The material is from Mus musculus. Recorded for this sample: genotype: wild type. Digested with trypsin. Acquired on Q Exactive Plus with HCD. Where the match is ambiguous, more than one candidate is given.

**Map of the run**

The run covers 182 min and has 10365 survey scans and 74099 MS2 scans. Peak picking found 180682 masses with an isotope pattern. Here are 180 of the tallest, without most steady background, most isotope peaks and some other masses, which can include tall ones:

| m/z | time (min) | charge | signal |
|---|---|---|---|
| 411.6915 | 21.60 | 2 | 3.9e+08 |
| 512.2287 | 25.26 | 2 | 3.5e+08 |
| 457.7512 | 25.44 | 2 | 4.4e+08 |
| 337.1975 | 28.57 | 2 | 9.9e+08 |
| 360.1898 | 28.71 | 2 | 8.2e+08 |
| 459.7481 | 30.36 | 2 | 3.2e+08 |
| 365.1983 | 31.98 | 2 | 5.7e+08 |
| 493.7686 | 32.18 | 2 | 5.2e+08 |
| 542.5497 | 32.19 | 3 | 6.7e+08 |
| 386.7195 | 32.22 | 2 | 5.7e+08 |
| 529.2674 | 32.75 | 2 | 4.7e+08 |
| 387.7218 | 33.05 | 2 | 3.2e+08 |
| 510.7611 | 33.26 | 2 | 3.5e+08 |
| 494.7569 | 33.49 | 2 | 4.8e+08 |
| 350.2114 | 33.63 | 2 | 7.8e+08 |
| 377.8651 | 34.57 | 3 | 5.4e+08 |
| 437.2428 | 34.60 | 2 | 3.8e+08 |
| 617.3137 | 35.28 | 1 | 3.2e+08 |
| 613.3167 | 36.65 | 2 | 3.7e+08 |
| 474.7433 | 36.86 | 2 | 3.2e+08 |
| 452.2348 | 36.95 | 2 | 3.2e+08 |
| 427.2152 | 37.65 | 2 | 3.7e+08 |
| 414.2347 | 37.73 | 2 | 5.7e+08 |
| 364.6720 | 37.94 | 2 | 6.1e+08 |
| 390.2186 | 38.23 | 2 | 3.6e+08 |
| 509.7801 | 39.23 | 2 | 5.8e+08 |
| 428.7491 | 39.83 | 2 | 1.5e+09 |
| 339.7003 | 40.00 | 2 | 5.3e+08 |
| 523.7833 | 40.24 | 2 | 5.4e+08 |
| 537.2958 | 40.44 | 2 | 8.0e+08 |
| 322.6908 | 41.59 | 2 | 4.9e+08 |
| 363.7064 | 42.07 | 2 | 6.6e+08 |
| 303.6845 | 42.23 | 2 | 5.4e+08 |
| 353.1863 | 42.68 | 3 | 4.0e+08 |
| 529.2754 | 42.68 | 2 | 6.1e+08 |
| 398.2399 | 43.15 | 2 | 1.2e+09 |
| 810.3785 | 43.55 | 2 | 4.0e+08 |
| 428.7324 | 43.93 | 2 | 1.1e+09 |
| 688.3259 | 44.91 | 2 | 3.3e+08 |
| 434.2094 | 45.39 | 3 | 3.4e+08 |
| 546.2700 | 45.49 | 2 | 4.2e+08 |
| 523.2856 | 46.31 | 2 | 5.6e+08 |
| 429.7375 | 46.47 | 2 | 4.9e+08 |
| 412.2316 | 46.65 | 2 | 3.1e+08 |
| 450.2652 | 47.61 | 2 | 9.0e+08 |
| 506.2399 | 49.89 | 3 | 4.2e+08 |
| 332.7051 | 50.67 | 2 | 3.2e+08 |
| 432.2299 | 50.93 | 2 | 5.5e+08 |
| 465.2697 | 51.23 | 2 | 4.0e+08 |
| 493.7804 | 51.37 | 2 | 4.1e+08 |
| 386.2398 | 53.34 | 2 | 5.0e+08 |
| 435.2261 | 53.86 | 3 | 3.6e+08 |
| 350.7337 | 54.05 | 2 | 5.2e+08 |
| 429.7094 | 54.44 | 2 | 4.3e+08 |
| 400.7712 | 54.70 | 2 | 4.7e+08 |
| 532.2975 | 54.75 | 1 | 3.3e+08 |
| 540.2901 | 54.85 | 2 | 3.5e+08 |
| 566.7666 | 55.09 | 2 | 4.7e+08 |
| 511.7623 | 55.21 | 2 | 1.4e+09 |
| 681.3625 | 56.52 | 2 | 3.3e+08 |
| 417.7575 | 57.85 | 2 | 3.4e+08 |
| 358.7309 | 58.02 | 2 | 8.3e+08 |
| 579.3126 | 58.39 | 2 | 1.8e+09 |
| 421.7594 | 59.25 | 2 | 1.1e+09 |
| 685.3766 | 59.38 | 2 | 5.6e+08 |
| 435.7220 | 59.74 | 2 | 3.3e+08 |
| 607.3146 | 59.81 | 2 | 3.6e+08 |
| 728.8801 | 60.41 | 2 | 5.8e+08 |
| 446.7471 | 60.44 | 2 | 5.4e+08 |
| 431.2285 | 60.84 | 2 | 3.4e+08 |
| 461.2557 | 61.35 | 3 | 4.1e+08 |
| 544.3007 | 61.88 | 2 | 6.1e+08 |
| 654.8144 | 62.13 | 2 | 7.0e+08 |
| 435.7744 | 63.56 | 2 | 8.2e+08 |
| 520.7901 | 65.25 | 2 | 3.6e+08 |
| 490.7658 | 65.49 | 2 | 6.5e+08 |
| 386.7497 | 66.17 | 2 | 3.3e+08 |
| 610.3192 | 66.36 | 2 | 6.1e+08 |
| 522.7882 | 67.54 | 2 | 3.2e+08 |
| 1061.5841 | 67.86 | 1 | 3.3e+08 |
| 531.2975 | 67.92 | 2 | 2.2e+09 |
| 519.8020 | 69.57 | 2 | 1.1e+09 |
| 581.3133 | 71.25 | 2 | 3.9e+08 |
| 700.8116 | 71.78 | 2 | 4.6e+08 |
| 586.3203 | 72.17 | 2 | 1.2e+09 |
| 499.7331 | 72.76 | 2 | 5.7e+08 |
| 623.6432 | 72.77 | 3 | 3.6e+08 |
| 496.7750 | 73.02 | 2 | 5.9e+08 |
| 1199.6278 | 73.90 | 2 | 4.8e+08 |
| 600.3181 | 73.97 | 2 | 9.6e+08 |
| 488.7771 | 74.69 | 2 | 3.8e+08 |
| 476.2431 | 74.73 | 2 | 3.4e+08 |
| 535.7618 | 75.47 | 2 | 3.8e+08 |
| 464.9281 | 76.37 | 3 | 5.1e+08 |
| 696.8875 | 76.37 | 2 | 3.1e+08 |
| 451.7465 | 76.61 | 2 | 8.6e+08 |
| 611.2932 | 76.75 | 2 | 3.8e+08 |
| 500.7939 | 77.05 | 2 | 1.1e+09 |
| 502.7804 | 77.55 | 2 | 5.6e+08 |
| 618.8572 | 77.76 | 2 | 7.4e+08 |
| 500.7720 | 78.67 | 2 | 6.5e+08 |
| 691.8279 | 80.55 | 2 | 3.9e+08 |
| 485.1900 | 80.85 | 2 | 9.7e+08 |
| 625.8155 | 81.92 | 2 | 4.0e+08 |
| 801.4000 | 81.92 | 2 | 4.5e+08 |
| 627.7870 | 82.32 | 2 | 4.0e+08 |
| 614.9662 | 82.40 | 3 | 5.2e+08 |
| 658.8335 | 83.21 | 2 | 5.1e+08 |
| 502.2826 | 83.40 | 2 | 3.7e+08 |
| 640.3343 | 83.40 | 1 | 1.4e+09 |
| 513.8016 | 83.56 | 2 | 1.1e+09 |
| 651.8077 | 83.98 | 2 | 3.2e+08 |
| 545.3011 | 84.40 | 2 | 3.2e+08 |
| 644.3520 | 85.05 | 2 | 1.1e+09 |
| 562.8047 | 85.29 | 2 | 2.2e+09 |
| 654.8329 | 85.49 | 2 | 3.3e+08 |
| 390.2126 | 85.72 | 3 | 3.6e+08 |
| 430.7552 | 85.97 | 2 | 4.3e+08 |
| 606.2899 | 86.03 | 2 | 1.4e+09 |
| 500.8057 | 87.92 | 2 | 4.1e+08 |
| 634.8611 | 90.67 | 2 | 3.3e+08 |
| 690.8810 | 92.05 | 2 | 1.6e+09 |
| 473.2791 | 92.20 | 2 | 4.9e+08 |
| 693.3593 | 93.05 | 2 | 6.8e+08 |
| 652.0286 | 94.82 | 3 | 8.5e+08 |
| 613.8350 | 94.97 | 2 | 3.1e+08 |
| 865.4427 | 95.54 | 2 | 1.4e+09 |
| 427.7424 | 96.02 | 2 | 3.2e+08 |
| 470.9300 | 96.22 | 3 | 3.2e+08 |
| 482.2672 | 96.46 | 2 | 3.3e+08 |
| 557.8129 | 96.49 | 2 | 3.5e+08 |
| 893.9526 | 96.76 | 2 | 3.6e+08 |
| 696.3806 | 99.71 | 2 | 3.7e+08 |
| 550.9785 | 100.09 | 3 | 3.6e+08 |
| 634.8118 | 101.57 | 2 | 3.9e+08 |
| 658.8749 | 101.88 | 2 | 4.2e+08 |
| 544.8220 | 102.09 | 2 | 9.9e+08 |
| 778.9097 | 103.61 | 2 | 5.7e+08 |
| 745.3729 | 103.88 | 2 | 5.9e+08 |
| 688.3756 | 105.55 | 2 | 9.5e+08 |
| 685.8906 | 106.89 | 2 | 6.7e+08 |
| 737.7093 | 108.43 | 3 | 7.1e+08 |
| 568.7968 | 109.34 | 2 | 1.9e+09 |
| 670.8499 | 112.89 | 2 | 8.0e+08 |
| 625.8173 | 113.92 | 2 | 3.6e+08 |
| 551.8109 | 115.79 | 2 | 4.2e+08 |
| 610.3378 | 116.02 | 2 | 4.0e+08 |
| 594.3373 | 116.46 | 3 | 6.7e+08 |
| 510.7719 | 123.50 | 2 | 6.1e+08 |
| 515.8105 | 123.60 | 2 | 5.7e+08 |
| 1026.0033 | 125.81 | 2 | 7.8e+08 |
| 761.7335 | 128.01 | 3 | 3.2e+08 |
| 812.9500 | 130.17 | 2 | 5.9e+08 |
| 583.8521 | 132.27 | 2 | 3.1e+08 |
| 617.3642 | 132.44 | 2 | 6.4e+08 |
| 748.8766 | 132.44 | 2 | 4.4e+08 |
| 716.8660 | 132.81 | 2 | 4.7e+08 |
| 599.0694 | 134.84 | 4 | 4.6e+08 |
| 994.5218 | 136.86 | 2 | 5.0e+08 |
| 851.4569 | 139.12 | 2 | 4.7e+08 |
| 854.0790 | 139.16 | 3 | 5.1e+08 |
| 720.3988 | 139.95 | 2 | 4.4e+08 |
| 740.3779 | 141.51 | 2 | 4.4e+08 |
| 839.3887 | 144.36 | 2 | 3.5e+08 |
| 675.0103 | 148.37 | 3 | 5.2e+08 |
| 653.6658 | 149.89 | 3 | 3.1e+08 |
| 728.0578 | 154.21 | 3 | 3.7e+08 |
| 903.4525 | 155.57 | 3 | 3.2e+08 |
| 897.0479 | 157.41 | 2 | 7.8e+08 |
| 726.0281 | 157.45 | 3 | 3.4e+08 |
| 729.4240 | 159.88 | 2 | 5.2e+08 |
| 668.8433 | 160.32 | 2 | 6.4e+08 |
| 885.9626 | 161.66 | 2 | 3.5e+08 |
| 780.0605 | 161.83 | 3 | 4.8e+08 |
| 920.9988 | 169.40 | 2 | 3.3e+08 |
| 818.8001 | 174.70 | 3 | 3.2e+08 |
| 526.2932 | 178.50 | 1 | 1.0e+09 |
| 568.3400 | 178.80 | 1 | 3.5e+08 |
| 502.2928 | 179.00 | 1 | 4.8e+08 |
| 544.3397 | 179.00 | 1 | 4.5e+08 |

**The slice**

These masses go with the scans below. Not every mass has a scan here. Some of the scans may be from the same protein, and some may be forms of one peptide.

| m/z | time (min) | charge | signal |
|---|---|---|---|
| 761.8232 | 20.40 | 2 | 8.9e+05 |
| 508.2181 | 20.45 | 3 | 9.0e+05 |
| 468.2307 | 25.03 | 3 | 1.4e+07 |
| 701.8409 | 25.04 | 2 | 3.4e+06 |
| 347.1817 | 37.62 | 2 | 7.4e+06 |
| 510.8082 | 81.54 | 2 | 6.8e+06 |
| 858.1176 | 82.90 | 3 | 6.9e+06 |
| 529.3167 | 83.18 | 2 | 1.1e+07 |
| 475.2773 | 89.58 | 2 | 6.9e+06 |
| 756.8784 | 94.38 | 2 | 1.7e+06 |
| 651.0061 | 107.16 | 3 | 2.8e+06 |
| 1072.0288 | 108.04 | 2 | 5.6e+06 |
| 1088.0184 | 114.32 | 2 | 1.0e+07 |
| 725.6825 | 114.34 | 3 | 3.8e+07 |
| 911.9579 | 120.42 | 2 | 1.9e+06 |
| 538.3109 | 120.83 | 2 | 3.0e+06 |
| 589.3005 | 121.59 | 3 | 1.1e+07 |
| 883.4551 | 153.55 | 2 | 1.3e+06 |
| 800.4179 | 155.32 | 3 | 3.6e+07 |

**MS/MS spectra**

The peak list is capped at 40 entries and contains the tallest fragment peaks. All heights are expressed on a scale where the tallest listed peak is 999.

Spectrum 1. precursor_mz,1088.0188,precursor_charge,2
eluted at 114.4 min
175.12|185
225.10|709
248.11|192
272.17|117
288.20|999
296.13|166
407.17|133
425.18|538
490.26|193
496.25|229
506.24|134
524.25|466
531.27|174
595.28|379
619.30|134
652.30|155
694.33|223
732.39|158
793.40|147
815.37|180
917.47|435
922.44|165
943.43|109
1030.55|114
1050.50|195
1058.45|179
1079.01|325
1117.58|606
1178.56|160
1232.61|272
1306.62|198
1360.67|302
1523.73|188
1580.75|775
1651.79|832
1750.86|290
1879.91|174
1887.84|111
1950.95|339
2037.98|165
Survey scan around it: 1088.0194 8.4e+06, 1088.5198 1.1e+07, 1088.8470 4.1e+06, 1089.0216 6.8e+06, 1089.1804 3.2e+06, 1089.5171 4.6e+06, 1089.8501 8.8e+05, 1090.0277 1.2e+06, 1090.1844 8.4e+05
Best candidate: HSAEVAGYQDSIGQLESDLR
Probability correct: 0.99
Protein: Alpha-internexin (Ina, P46660)
Labelled peaks: 175.12 = y(1) | 225.10 = b(2) | 288.20 = y(2) | 296.13 = b(3) | 407.17 = b(4)-H2O | 425.18 = b(4) | 490.26 = y(4) | 506.24 = b(5)-H2O | 524.25 = b(5) | 595.28 = b(6) | 619.30 = y(5) | 652.30 = b(7) | 732.39 = y(6) | 815.37 = b(8) | 917.47 = y(8) | 943.43 = b(9) | 1030.55 = y(9) | 1058.45 = b(10) | 1079.01 = precursor-H2O 2+ | 1117.58 = y(10) | 1232.61 = y(11) | 1360.67 = y(12) | 1523.73 = y(13) | 1580.75 = y(14) | 1651.79 = y(15) | 1750.86 = y(16) | 1879.91 = y(17) | 1887.84 = b(18) | 1950.95 = y(18) | 2037.98 = y(19)

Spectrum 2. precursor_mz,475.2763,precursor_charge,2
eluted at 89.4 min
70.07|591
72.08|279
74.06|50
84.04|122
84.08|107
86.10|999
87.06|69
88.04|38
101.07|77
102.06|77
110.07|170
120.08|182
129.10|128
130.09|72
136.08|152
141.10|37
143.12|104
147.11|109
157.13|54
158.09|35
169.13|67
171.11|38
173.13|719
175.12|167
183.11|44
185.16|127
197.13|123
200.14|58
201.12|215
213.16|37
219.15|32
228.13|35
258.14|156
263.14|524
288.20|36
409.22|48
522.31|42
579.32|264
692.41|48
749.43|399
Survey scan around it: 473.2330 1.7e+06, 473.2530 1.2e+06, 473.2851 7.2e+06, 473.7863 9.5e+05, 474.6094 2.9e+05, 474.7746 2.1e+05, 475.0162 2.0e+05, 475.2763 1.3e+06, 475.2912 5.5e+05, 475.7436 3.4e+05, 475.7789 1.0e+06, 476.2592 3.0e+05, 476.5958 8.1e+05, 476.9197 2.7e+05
Best candidate: SLGLGLAYR
Probability correct: 0.99
Protein: Alpha-internexin (Ina, P46660)
Labelled peaks: 86.10 = Imm-L/I | 136.08 = Imm-Y | 143.12 = int. LG-CO | 158.09 = y(1)-NH3 | 171.11 = int. LG | 173.13 = a(2) | 175.12 = y(1) | 183.11 = b(2)-H2O | 201.12 = b(2) | 228.13 = int. GLG | 258.14 = b(3) | 409.22 = y(3) | 522.31 = y(4) | 579.32 = y(5) | 692.41 = y(6) | 749.43 = y(7)

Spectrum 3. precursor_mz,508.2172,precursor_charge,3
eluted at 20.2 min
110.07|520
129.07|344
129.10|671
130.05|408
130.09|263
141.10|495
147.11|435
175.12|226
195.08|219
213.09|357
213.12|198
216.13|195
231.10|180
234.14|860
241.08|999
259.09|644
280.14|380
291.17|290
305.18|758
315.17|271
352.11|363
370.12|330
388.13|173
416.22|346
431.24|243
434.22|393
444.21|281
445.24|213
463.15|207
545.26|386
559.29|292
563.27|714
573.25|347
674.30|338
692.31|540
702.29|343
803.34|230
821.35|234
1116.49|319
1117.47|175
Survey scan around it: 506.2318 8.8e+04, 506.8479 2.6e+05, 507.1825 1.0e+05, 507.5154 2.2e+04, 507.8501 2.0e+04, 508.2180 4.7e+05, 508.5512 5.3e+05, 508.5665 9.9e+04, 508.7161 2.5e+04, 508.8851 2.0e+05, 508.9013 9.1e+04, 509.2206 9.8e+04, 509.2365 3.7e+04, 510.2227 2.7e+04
Best candidate: (cam)-KEEEEEEEEASK
Probability correct: 0.70
Protein: Alpha-internexin (Ina, P46660), if the peptide is right
Labelled peaks: 129.10 = y(1)-H2O | 130.09 = y(1)-NH3 | 147.11 = y(1) | 216.13 = y(2)-H2O | 231.10 = int. EE-CO | 234.14 = y(2) | 241.08 = int. EE-H2O | 259.09 = int. EE | 305.18 = y(3) | 315.17 = b(2) | 370.12 = int. EEE-H2O | 388.13 = int. EEE | 416.22 = a(3) | 434.22 = y(4) | 545.26 = y(5)-H2O | 563.27 = y(5) | 573.25 = b(4) | 674.30 = y(6)-H2O | 692.31 = y(6) | 702.29 = b(5) | 803.34 = y(7)-H2O | 821.35 = y(7)

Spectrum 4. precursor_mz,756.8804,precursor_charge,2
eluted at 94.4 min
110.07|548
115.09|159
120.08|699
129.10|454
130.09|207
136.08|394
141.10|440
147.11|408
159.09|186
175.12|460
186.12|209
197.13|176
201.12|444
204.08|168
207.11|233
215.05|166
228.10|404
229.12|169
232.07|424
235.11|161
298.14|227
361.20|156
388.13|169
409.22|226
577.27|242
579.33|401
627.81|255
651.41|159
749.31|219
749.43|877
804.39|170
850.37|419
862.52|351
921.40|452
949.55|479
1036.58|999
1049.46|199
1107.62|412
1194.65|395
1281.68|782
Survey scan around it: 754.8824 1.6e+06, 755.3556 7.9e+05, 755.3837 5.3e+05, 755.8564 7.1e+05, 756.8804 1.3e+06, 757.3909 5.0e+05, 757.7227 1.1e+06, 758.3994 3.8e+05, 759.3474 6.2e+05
Against scan 2, this peptide measures about 563.21 Da heavier. Recurring here: scan 2's y(1), y(3), y(5) and y(7).
Best candidate: AC(cam)SSASSLGLGLAYR
Probability correct: 0.99
Protein: Alpha-internexin (Ina, P46660)
Labelled peaks: 136.08 = Imm-Y | 175.12 = y(1) | 201.12 = int. SL | 204.08 = a(2) | 207.11 = int. AY-CO | 232.07 = b(2) | 235.11 = int. AY | 388.13 = b(4)-H2O | 409.22 = y(3) | 579.33 = y(5) | 749.43 = y(7) | 862.52 = y(8) | 949.55 = y(9) | 1036.58 = y(10) | 1107.62 = y(11) | 1194.65 = y(12) | 1281.68 = y(13)

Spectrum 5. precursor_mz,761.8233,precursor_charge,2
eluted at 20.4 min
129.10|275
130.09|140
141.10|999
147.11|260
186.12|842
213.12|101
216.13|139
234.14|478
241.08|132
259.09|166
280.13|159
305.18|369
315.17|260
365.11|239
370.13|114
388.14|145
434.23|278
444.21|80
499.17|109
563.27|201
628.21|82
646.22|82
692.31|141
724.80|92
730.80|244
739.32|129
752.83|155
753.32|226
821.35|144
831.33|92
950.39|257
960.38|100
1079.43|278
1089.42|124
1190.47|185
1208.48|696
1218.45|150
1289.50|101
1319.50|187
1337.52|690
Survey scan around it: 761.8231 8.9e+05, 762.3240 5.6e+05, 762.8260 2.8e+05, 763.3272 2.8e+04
Best candidate: (cam)-KEEEEEEEEASK
Probability correct: 0.70
Other possibilities: K(cam)EEEEEEEEASK (prob. 0.20)
Same sequence; the site is what is uncertain.
Protein: Alpha-internexin (Ina, P46660)
Labelled peaks (best match): 129.10 = y(1)-H2O | 130.09 = y(1)-NH3 | 147.11 = y(1) | 186.12 = b(1) | 216.13 = y(2)-H2O | 234.14 = y(2) | 241.08 = int. EE-H2O | 259.09 = int. EE | 305.18 = y(3) | 315.17 = b(2) | 370.13 = int. EEE-H2O | 388.14 = int. EEE | 434.23 = y(4) | 444.21 = b(3) | 563.27 = y(5) | 692.31 = y(6) | 821.35 = y(7) | 831.33 = b(6) | 950.39 = y(8) | 960.38 = b(7) | 1079.43 = y(9) | 1089.42 = b(8) | 1190.47 = y(10)-H2O | 1208.48 = y(10) | 1218.45 = b(9) | 1289.50 = b(10) | 1319.50 = y(11)-H2O | 1337.52 = y(11)

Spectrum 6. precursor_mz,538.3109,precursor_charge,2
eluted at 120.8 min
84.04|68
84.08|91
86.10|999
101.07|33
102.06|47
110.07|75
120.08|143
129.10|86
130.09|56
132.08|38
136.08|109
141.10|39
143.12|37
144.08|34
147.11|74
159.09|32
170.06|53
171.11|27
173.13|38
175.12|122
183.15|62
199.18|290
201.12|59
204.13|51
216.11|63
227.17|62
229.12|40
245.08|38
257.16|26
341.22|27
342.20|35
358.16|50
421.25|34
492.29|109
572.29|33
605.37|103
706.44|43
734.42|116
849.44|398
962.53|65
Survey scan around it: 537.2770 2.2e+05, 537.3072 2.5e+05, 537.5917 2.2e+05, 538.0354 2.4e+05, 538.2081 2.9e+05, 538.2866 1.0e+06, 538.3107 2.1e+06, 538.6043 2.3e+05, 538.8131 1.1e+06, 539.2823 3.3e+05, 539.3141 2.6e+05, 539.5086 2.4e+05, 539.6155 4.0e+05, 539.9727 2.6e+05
Best candidate: LLDELAFVR
Probability correct: 0.99
Protein: Alpha-internexin (Ina, P46660)
Labelled peaks: 84.04 = Imm-E-H2O | 86.10 = Imm-L/I | 102.06 = Imm-E | 120.08 = Imm-F | 175.12 = y(1) | 199.18 = a(2) | 201.12 = int. LD-CO | 227.17 = b(2) | 229.12 = int. LD | 245.08 = int. DE | 257.16 = y(2)-NH3 | 342.20 = b(3) | 358.16 = int. LDE | 421.25 = y(3) | 492.29 = y(4) | 605.37 = y(5) | 734.42 = y(6) | 849.44 = y(7) | 962.53 = y(8)

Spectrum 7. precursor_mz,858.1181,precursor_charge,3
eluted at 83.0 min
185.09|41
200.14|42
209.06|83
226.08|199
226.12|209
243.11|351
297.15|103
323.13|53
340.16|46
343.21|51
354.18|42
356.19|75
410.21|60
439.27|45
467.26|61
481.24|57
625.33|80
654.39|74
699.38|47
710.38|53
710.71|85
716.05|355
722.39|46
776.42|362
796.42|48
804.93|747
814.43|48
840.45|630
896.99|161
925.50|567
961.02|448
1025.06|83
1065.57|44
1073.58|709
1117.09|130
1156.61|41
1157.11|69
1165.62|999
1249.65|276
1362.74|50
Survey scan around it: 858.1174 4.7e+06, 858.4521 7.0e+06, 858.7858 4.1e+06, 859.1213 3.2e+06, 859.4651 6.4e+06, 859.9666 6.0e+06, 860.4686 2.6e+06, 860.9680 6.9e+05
Best candidate: NQPSPQAGLAGPGPAGYGAARPTIPAR
Probability correct: 0.99
Protein: Synaptojanin-1 (Synj1, Q8CHC4)
Labelled peaks: 185.09 = int. PS | 226.08 = b(2)-NH3 | 226.12 = int. QP | 243.11 = b(2) | 297.15 = int. PQA | 323.13 = b(3)-NH3 | 340.16 = b(3) | 343.21 = y(3) | 354.18 = int. PQAG | 439.27 = y(4)-NH3 | 467.26 = int. PQAGL | 481.24 = int. PSPQA | 654.39 = y(6) | 699.38 = y(14) 2+ | 776.42 = y(16) 2+ | 796.42 = y(17)-NH3 2+ | 804.93 = y(17) 2+ | 840.45 = y(18) 2+ | 896.99 = y(19) 2+ | 925.50 = y(20) 2+ | 961.02 = y(21) 2+ | 1025.06 = y(22) 2+ | 1073.58 = y(23) 2+ | 1117.09 = y(24) 2+ | 1156.61 = y(25)-H2O 2+ | 1157.11 = y(25)-NH3 2+ | 1165.62 = y(25) 2+

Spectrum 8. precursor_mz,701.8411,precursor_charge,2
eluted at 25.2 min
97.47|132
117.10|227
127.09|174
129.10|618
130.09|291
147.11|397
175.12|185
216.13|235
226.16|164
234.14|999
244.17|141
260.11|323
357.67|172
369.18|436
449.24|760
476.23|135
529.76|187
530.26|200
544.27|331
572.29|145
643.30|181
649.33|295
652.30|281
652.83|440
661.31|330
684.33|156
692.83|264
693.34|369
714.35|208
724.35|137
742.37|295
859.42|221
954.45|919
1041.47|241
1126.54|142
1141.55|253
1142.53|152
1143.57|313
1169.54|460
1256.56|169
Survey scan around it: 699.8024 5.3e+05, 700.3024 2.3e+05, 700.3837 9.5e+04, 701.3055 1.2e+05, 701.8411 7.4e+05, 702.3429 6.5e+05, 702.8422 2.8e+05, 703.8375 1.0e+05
Best candidate: VC(cam)AGRPTPDSQSK
Probability correct: 0.99
Protein: Synaptojanin-1 (Synj1, Q8CHC4)
Labelled peaks: 129.10 = y(1)-H2O | 130.09 = y(1)-NH3 | 147.11 = y(1) | 216.13 = y(2)-H2O | 234.14 = y(2) | 260.11 = b(2) | 449.24 = y(4) | 544.27 = b(5) | 572.29 = y(11) 2+ | 643.30 = y(6)-H2O | 652.30 = y(12) 2+ | 661.31 = y(6) | 692.83 = precursor-H2O 2+ | 693.34 = precursor-H2O 2+ isotope | 724.35 = b(7)-H2O | 742.37 = b(7) | 859.42 = y(8) | 954.45 = b(9) | 1041.47 = b(10) | 1126.54 = y(11)-NH3 | 1143.57 = y(11) | 1169.54 = b(11) | 1256.56 = b(12)

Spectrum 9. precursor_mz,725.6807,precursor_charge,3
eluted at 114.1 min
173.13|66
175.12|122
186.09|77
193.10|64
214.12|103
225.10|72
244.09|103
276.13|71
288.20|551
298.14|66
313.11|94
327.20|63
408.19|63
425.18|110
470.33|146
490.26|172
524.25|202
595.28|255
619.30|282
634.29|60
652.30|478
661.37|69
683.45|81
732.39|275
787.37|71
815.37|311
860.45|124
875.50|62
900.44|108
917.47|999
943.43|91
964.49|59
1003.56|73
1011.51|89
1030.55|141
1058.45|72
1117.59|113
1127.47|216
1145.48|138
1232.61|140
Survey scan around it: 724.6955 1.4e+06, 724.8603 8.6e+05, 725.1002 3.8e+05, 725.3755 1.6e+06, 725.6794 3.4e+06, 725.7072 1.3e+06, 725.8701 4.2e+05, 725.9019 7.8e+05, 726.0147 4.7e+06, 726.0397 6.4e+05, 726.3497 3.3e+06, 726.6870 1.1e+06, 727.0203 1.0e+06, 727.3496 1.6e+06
The same neutral mass as scan 1, at another charge and at about the same time. The peaks in common include that scan's y(2), y(4), y(5), y(6), y(8), y(9), y(10) and y(11).
Best candidate: HSAEVAGYQDSIGQLESDLR
Probability correct: 0.99
Protein: Alpha-internexin (Ina, P46660)
Labelled peaks: 175.12 = y(1) | 186.09 = int. GQ | 225.10 = b(2) | 244.09 = int. QD | 288.20 = y(2) | 298.14 = b(6) 2+ | 408.19 = b(8) 2+ | 425.18 = b(4) | 490.26 = y(4) | 524.25 = b(5) | 595.28 = b(6) | 619.30 = y(5) | 634.29 = b(7)-H2O | 652.30 = b(7) | 732.39 = y(6) | 787.37 = a(8) | 815.37 = b(8) | 860.45 = y(7) | 900.44 = y(8)-NH3 | 917.47 = y(8) | 943.43 = b(9) | 1030.55 = y(9) | 1058.45 = b(10) | 1117.59 = y(10) | 1127.47 = b(11)-H2O | 1145.48 = b(11) | 1232.61 = y(11)

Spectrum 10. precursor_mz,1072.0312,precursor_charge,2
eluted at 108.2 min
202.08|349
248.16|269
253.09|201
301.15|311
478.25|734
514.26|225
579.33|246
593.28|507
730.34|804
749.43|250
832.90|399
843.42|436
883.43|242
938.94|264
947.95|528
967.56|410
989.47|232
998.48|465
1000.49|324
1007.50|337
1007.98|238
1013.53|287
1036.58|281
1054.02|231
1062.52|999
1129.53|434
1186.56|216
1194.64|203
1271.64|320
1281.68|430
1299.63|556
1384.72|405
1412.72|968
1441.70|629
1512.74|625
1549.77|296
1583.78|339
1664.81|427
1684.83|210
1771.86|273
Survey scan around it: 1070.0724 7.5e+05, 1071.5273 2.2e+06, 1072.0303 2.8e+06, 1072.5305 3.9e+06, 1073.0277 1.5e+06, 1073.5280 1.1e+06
Relative to scan 4, the neutral mass is about 630.30 Da heavier. Recurring here: scan 4's y(5), y(7), y(10), y(12) and y(13).
Best candidate: SNVASTAAC(cam)SSASSLGLGLAYR
Probability correct: 0.99
Protein: Alpha-internexin (Ina, P46660)
Labelled peaks: 202.08 = b(2) | 301.15 = b(3) | 579.33 = y(5) | 749.43 = y(7) | 1036.58 = y(10) | 1194.64 = y(12) | 1281.68 = y(13) | 1441.70 = y(14) | 1512.74 = y(15) | 1583.78 = y(16) | 1684.83 = y(17) | 1771.86 = y(18)
Probable second peptide in the scan: ERVEAVNMAEGIIHDTETK (2+, m/z 1071.53): 248.16 = y(2) | 478.25 = y(4) | 514.26 = b(4) | 593.28 = y(5) | 730.34 = y(6) | 843.42 = y(7) | 1000.49 = b(9) | 1013.53 = y(9) | 1129.53 = b(10) | 1186.56 = b(11) | 1299.63 = b(12) | 1412.72 = b(13) | 1549.77 = b(14) | 1664.81 = b(15)

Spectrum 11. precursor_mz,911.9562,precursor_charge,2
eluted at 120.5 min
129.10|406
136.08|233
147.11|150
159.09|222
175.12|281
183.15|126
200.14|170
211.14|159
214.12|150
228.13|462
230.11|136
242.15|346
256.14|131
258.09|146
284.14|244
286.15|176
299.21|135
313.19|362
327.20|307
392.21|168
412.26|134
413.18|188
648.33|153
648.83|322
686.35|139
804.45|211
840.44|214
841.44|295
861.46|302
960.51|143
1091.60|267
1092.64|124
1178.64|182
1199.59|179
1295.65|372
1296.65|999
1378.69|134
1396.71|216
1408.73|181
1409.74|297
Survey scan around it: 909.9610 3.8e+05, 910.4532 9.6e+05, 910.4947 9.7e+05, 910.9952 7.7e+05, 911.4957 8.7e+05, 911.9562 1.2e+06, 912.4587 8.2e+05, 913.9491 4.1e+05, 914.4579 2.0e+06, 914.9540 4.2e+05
Best candidate: no peptide assigned

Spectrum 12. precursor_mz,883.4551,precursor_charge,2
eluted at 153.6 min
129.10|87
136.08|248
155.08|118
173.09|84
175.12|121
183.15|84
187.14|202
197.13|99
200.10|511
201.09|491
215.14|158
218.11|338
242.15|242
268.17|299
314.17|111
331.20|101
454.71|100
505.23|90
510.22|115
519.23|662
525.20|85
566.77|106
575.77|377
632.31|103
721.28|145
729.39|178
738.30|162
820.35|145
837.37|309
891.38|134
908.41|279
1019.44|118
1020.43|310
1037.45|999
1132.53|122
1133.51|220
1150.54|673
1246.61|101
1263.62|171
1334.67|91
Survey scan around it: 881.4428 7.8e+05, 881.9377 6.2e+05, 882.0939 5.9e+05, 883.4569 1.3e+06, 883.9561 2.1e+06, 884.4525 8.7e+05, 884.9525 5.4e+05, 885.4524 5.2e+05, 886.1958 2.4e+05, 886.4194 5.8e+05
Best candidate: QVHDEEVAELLATLQA
Probability correct: 0.99
Protein: Alpha-internexin (Ina, P46660)
Labelled peaks: 155.08 = int. AT-H2O | 173.09 = int. AT | 187.14 = int. TL-CO | 197.13 = int. TL-H2O | 200.10 = y(2)-H2O | 201.09 = y(2)-NH3 | 215.14 = int. TL | 218.11 = y(2) | 242.15 = int. LQ | 314.17 = y(3)-NH3 | 331.20 = y(3) | 454.71 = b(8) 2+ | 510.22 = b(9)-H2O 2+ | 519.23 = b(9) 2+ | 566.77 = b(10)-H2O 2+ | 575.77 = b(10) 2+ | 632.31 = b(11) 2+ | 721.28 = b(6)-NH3 | 738.30 = b(6) | 820.35 = b(7)-NH3 | 837.37 = b(7) | 891.38 = b(8)-NH3 | 908.41 = b(8) | 1019.44 = b(9)-H2O | 1020.43 = b(9)-NH3 | 1037.45 = b(9) | 1132.53 = b(10)-H2O | 1133.51 = b(10)-NH3 | 1150.54 = b(10) | 1263.62 = b(11) | 1334.67 = b(12)

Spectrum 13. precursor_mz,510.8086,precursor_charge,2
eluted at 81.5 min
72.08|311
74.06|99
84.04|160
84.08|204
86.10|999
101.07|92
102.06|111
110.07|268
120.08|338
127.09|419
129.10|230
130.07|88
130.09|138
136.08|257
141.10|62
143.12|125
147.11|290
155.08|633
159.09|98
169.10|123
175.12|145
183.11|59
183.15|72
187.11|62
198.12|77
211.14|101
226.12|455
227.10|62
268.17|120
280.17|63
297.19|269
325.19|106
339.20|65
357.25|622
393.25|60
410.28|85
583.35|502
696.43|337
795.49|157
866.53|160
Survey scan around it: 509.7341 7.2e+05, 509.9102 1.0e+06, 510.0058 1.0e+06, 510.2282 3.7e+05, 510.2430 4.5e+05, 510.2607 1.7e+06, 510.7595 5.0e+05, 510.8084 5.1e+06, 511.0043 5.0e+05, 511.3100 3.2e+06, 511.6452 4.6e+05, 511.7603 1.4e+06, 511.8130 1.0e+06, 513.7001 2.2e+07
Best candidate: GPAVLPEPLK
Probability correct: 0.99
Protein: Synaptojanin-1 (Synj1, Q8CHC4)
Labelled peaks: 72.08 = Imm-V | 84.04 = Imm-E-H2O | 84.08 = Imm-K-NH3 | 86.10 = Imm-L/I | 102.06 = Imm-E | 127.09 = a(2) | 129.10 = y(1)-H2O | 130.09 = y(1)-NH3 | 141.10 = int. PA-CO | 147.11 = y(1) | 155.08 = b(2) | 169.10 = int. PA | 183.15 = int. LP-CO | 198.12 = a(3) | 211.14 = int. LP | 226.12 = b(3) | 227.10 = int. PE | 268.17 = int. PAV | 297.19 = a(4) | 325.19 = b(4) | 357.25 = y(3) | 583.35 = y(5) | 696.43 = y(6) | 795.49 = y(7) | 866.53 = y(8)

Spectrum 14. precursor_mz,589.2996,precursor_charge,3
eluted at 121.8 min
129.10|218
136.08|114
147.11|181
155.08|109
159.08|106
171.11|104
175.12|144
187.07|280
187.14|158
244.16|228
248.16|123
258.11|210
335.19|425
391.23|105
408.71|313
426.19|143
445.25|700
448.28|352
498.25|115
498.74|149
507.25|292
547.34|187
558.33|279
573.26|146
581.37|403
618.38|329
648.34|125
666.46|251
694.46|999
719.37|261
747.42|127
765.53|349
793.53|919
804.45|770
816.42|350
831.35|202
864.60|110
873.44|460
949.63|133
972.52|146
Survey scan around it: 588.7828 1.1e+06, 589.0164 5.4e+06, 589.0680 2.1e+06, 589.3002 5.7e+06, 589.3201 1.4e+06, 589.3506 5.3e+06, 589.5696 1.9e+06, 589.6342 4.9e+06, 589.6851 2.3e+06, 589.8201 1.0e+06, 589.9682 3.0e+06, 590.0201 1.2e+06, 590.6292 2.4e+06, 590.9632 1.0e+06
Best candidate: VGEGFEETLGEAVISTK
Probability correct: 0.50
Other possibilities: VGEGFEETLGEAVLSTK (prob. 0.50)
I/L variants: identical fragment masses.
Protein: Alpha-internexin (Ina, P46660)
Labelled peaks (best match): 129.10 = a(2) | 147.11 = y(1) | 248.16 = y(2) | 258.11 = int. GEA | 335.19 = y(3) | 448.28 = y(4) | 547.34 = y(5) | 618.38 = y(6) | 747.42 = y(7) | 804.45 = y(8) | 831.35 = b(8)-H2O
Probable second peptide in the scan: RPTILLVVGPAEQFPK (3+, m/z 589.02): 244.16 = y(2) | 391.23 = y(3) | 581.37 = b(5) | 648.34 = y(5) | 694.46 = b(6) | 719.37 = y(6) | 793.53 = b(7) | 816.42 = y(7) | 873.44 = y(8) | 972.52 = y(9)

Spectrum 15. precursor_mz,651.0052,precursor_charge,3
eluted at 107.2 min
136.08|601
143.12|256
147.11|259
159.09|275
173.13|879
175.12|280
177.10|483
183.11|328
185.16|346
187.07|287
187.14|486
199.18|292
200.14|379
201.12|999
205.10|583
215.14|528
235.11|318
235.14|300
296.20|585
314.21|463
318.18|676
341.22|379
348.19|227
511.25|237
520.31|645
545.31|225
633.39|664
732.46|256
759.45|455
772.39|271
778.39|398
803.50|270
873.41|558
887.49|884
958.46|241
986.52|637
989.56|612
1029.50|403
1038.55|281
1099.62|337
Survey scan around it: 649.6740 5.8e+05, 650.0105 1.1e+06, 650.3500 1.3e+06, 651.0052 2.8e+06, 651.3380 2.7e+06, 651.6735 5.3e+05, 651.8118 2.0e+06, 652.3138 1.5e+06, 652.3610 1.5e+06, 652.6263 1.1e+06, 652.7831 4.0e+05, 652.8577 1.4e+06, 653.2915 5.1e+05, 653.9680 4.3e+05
Best candidate: VGEGFEETLGEAVISTK(cam)K
Probability correct: 0.20
Other possibilities: VGEGFEETLGEAVLSTK(cam)K (prob. 0.20)
I/L variants: identical fragment masses.
Protein: Alpha-internexin (Ina, P46660), if the peptide is right
Labelled peaks (best match): 147.11 = y(1) | 520.31 = y(4) | 633.39 = y(5) | 732.46 = y(6) | 803.50 = y(7) | 989.56 = y(9)

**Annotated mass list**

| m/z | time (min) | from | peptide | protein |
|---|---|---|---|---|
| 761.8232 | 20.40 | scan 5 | (cam)-KEEEEEEEEASK (site uncertain) | Ina |
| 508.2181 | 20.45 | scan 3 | (cam)-KEEEEEEEEASK (uncertain) | Ina, if the peptide is right |
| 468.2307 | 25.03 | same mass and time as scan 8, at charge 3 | VC(cam)AGRPTPDSQSK | Synj1 |
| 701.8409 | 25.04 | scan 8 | VC(cam)AGRPTPDSQSK | Synj1 |
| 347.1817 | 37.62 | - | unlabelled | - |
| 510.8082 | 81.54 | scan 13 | GPAVLPEPLK | Synj1 |
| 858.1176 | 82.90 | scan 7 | NQPSPQAGLAGPGPAGYGAARPTIPAR | Synj1 |
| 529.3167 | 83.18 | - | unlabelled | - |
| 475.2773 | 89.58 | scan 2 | SLGLGLAYR | Ina |
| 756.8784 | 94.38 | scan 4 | AC(cam)SSASSLGLGLAYR | Ina |
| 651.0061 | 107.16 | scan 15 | VGEGFEETLGEAVISTK(cam)K (only a guess) | Ina, if the peptide is right |
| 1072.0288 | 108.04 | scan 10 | SNVASTAAC(cam)SSASSLGLGLAYR | Ina |
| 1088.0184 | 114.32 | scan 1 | HSAEVAGYQDSIGQLESDLR | Ina |
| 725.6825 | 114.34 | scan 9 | HSAEVAGYQDSIGQLESDLR | Ina |
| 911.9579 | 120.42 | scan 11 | unlabelled | - |
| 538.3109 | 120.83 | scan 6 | LLDELAFVR | Ina |
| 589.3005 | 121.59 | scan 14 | VGEGFEETLGEAVISTK (I or L uncertain) | Ina |
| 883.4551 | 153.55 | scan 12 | QVHDEEVAELLATLQA | Ina |
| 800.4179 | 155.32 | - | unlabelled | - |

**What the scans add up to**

- Scans 1, 2, 4, 5, 6, 9, 10, 12 and 14: 8 peptides of Alpha-internexin (Ina, P46660). These scans cover residues 46-67, 220-244, 347-366, 448-459 and 468-484 of its 501 residues. Scans 3 and 15 may belong here too.
- Scans 7, 8 and 13: 3 peptides of Synaptojanin-1 (Synj1, Q8CHC4). These scans cover residues 1172-1198, 1211-1223 and 1230-1239 of its 1574 residues.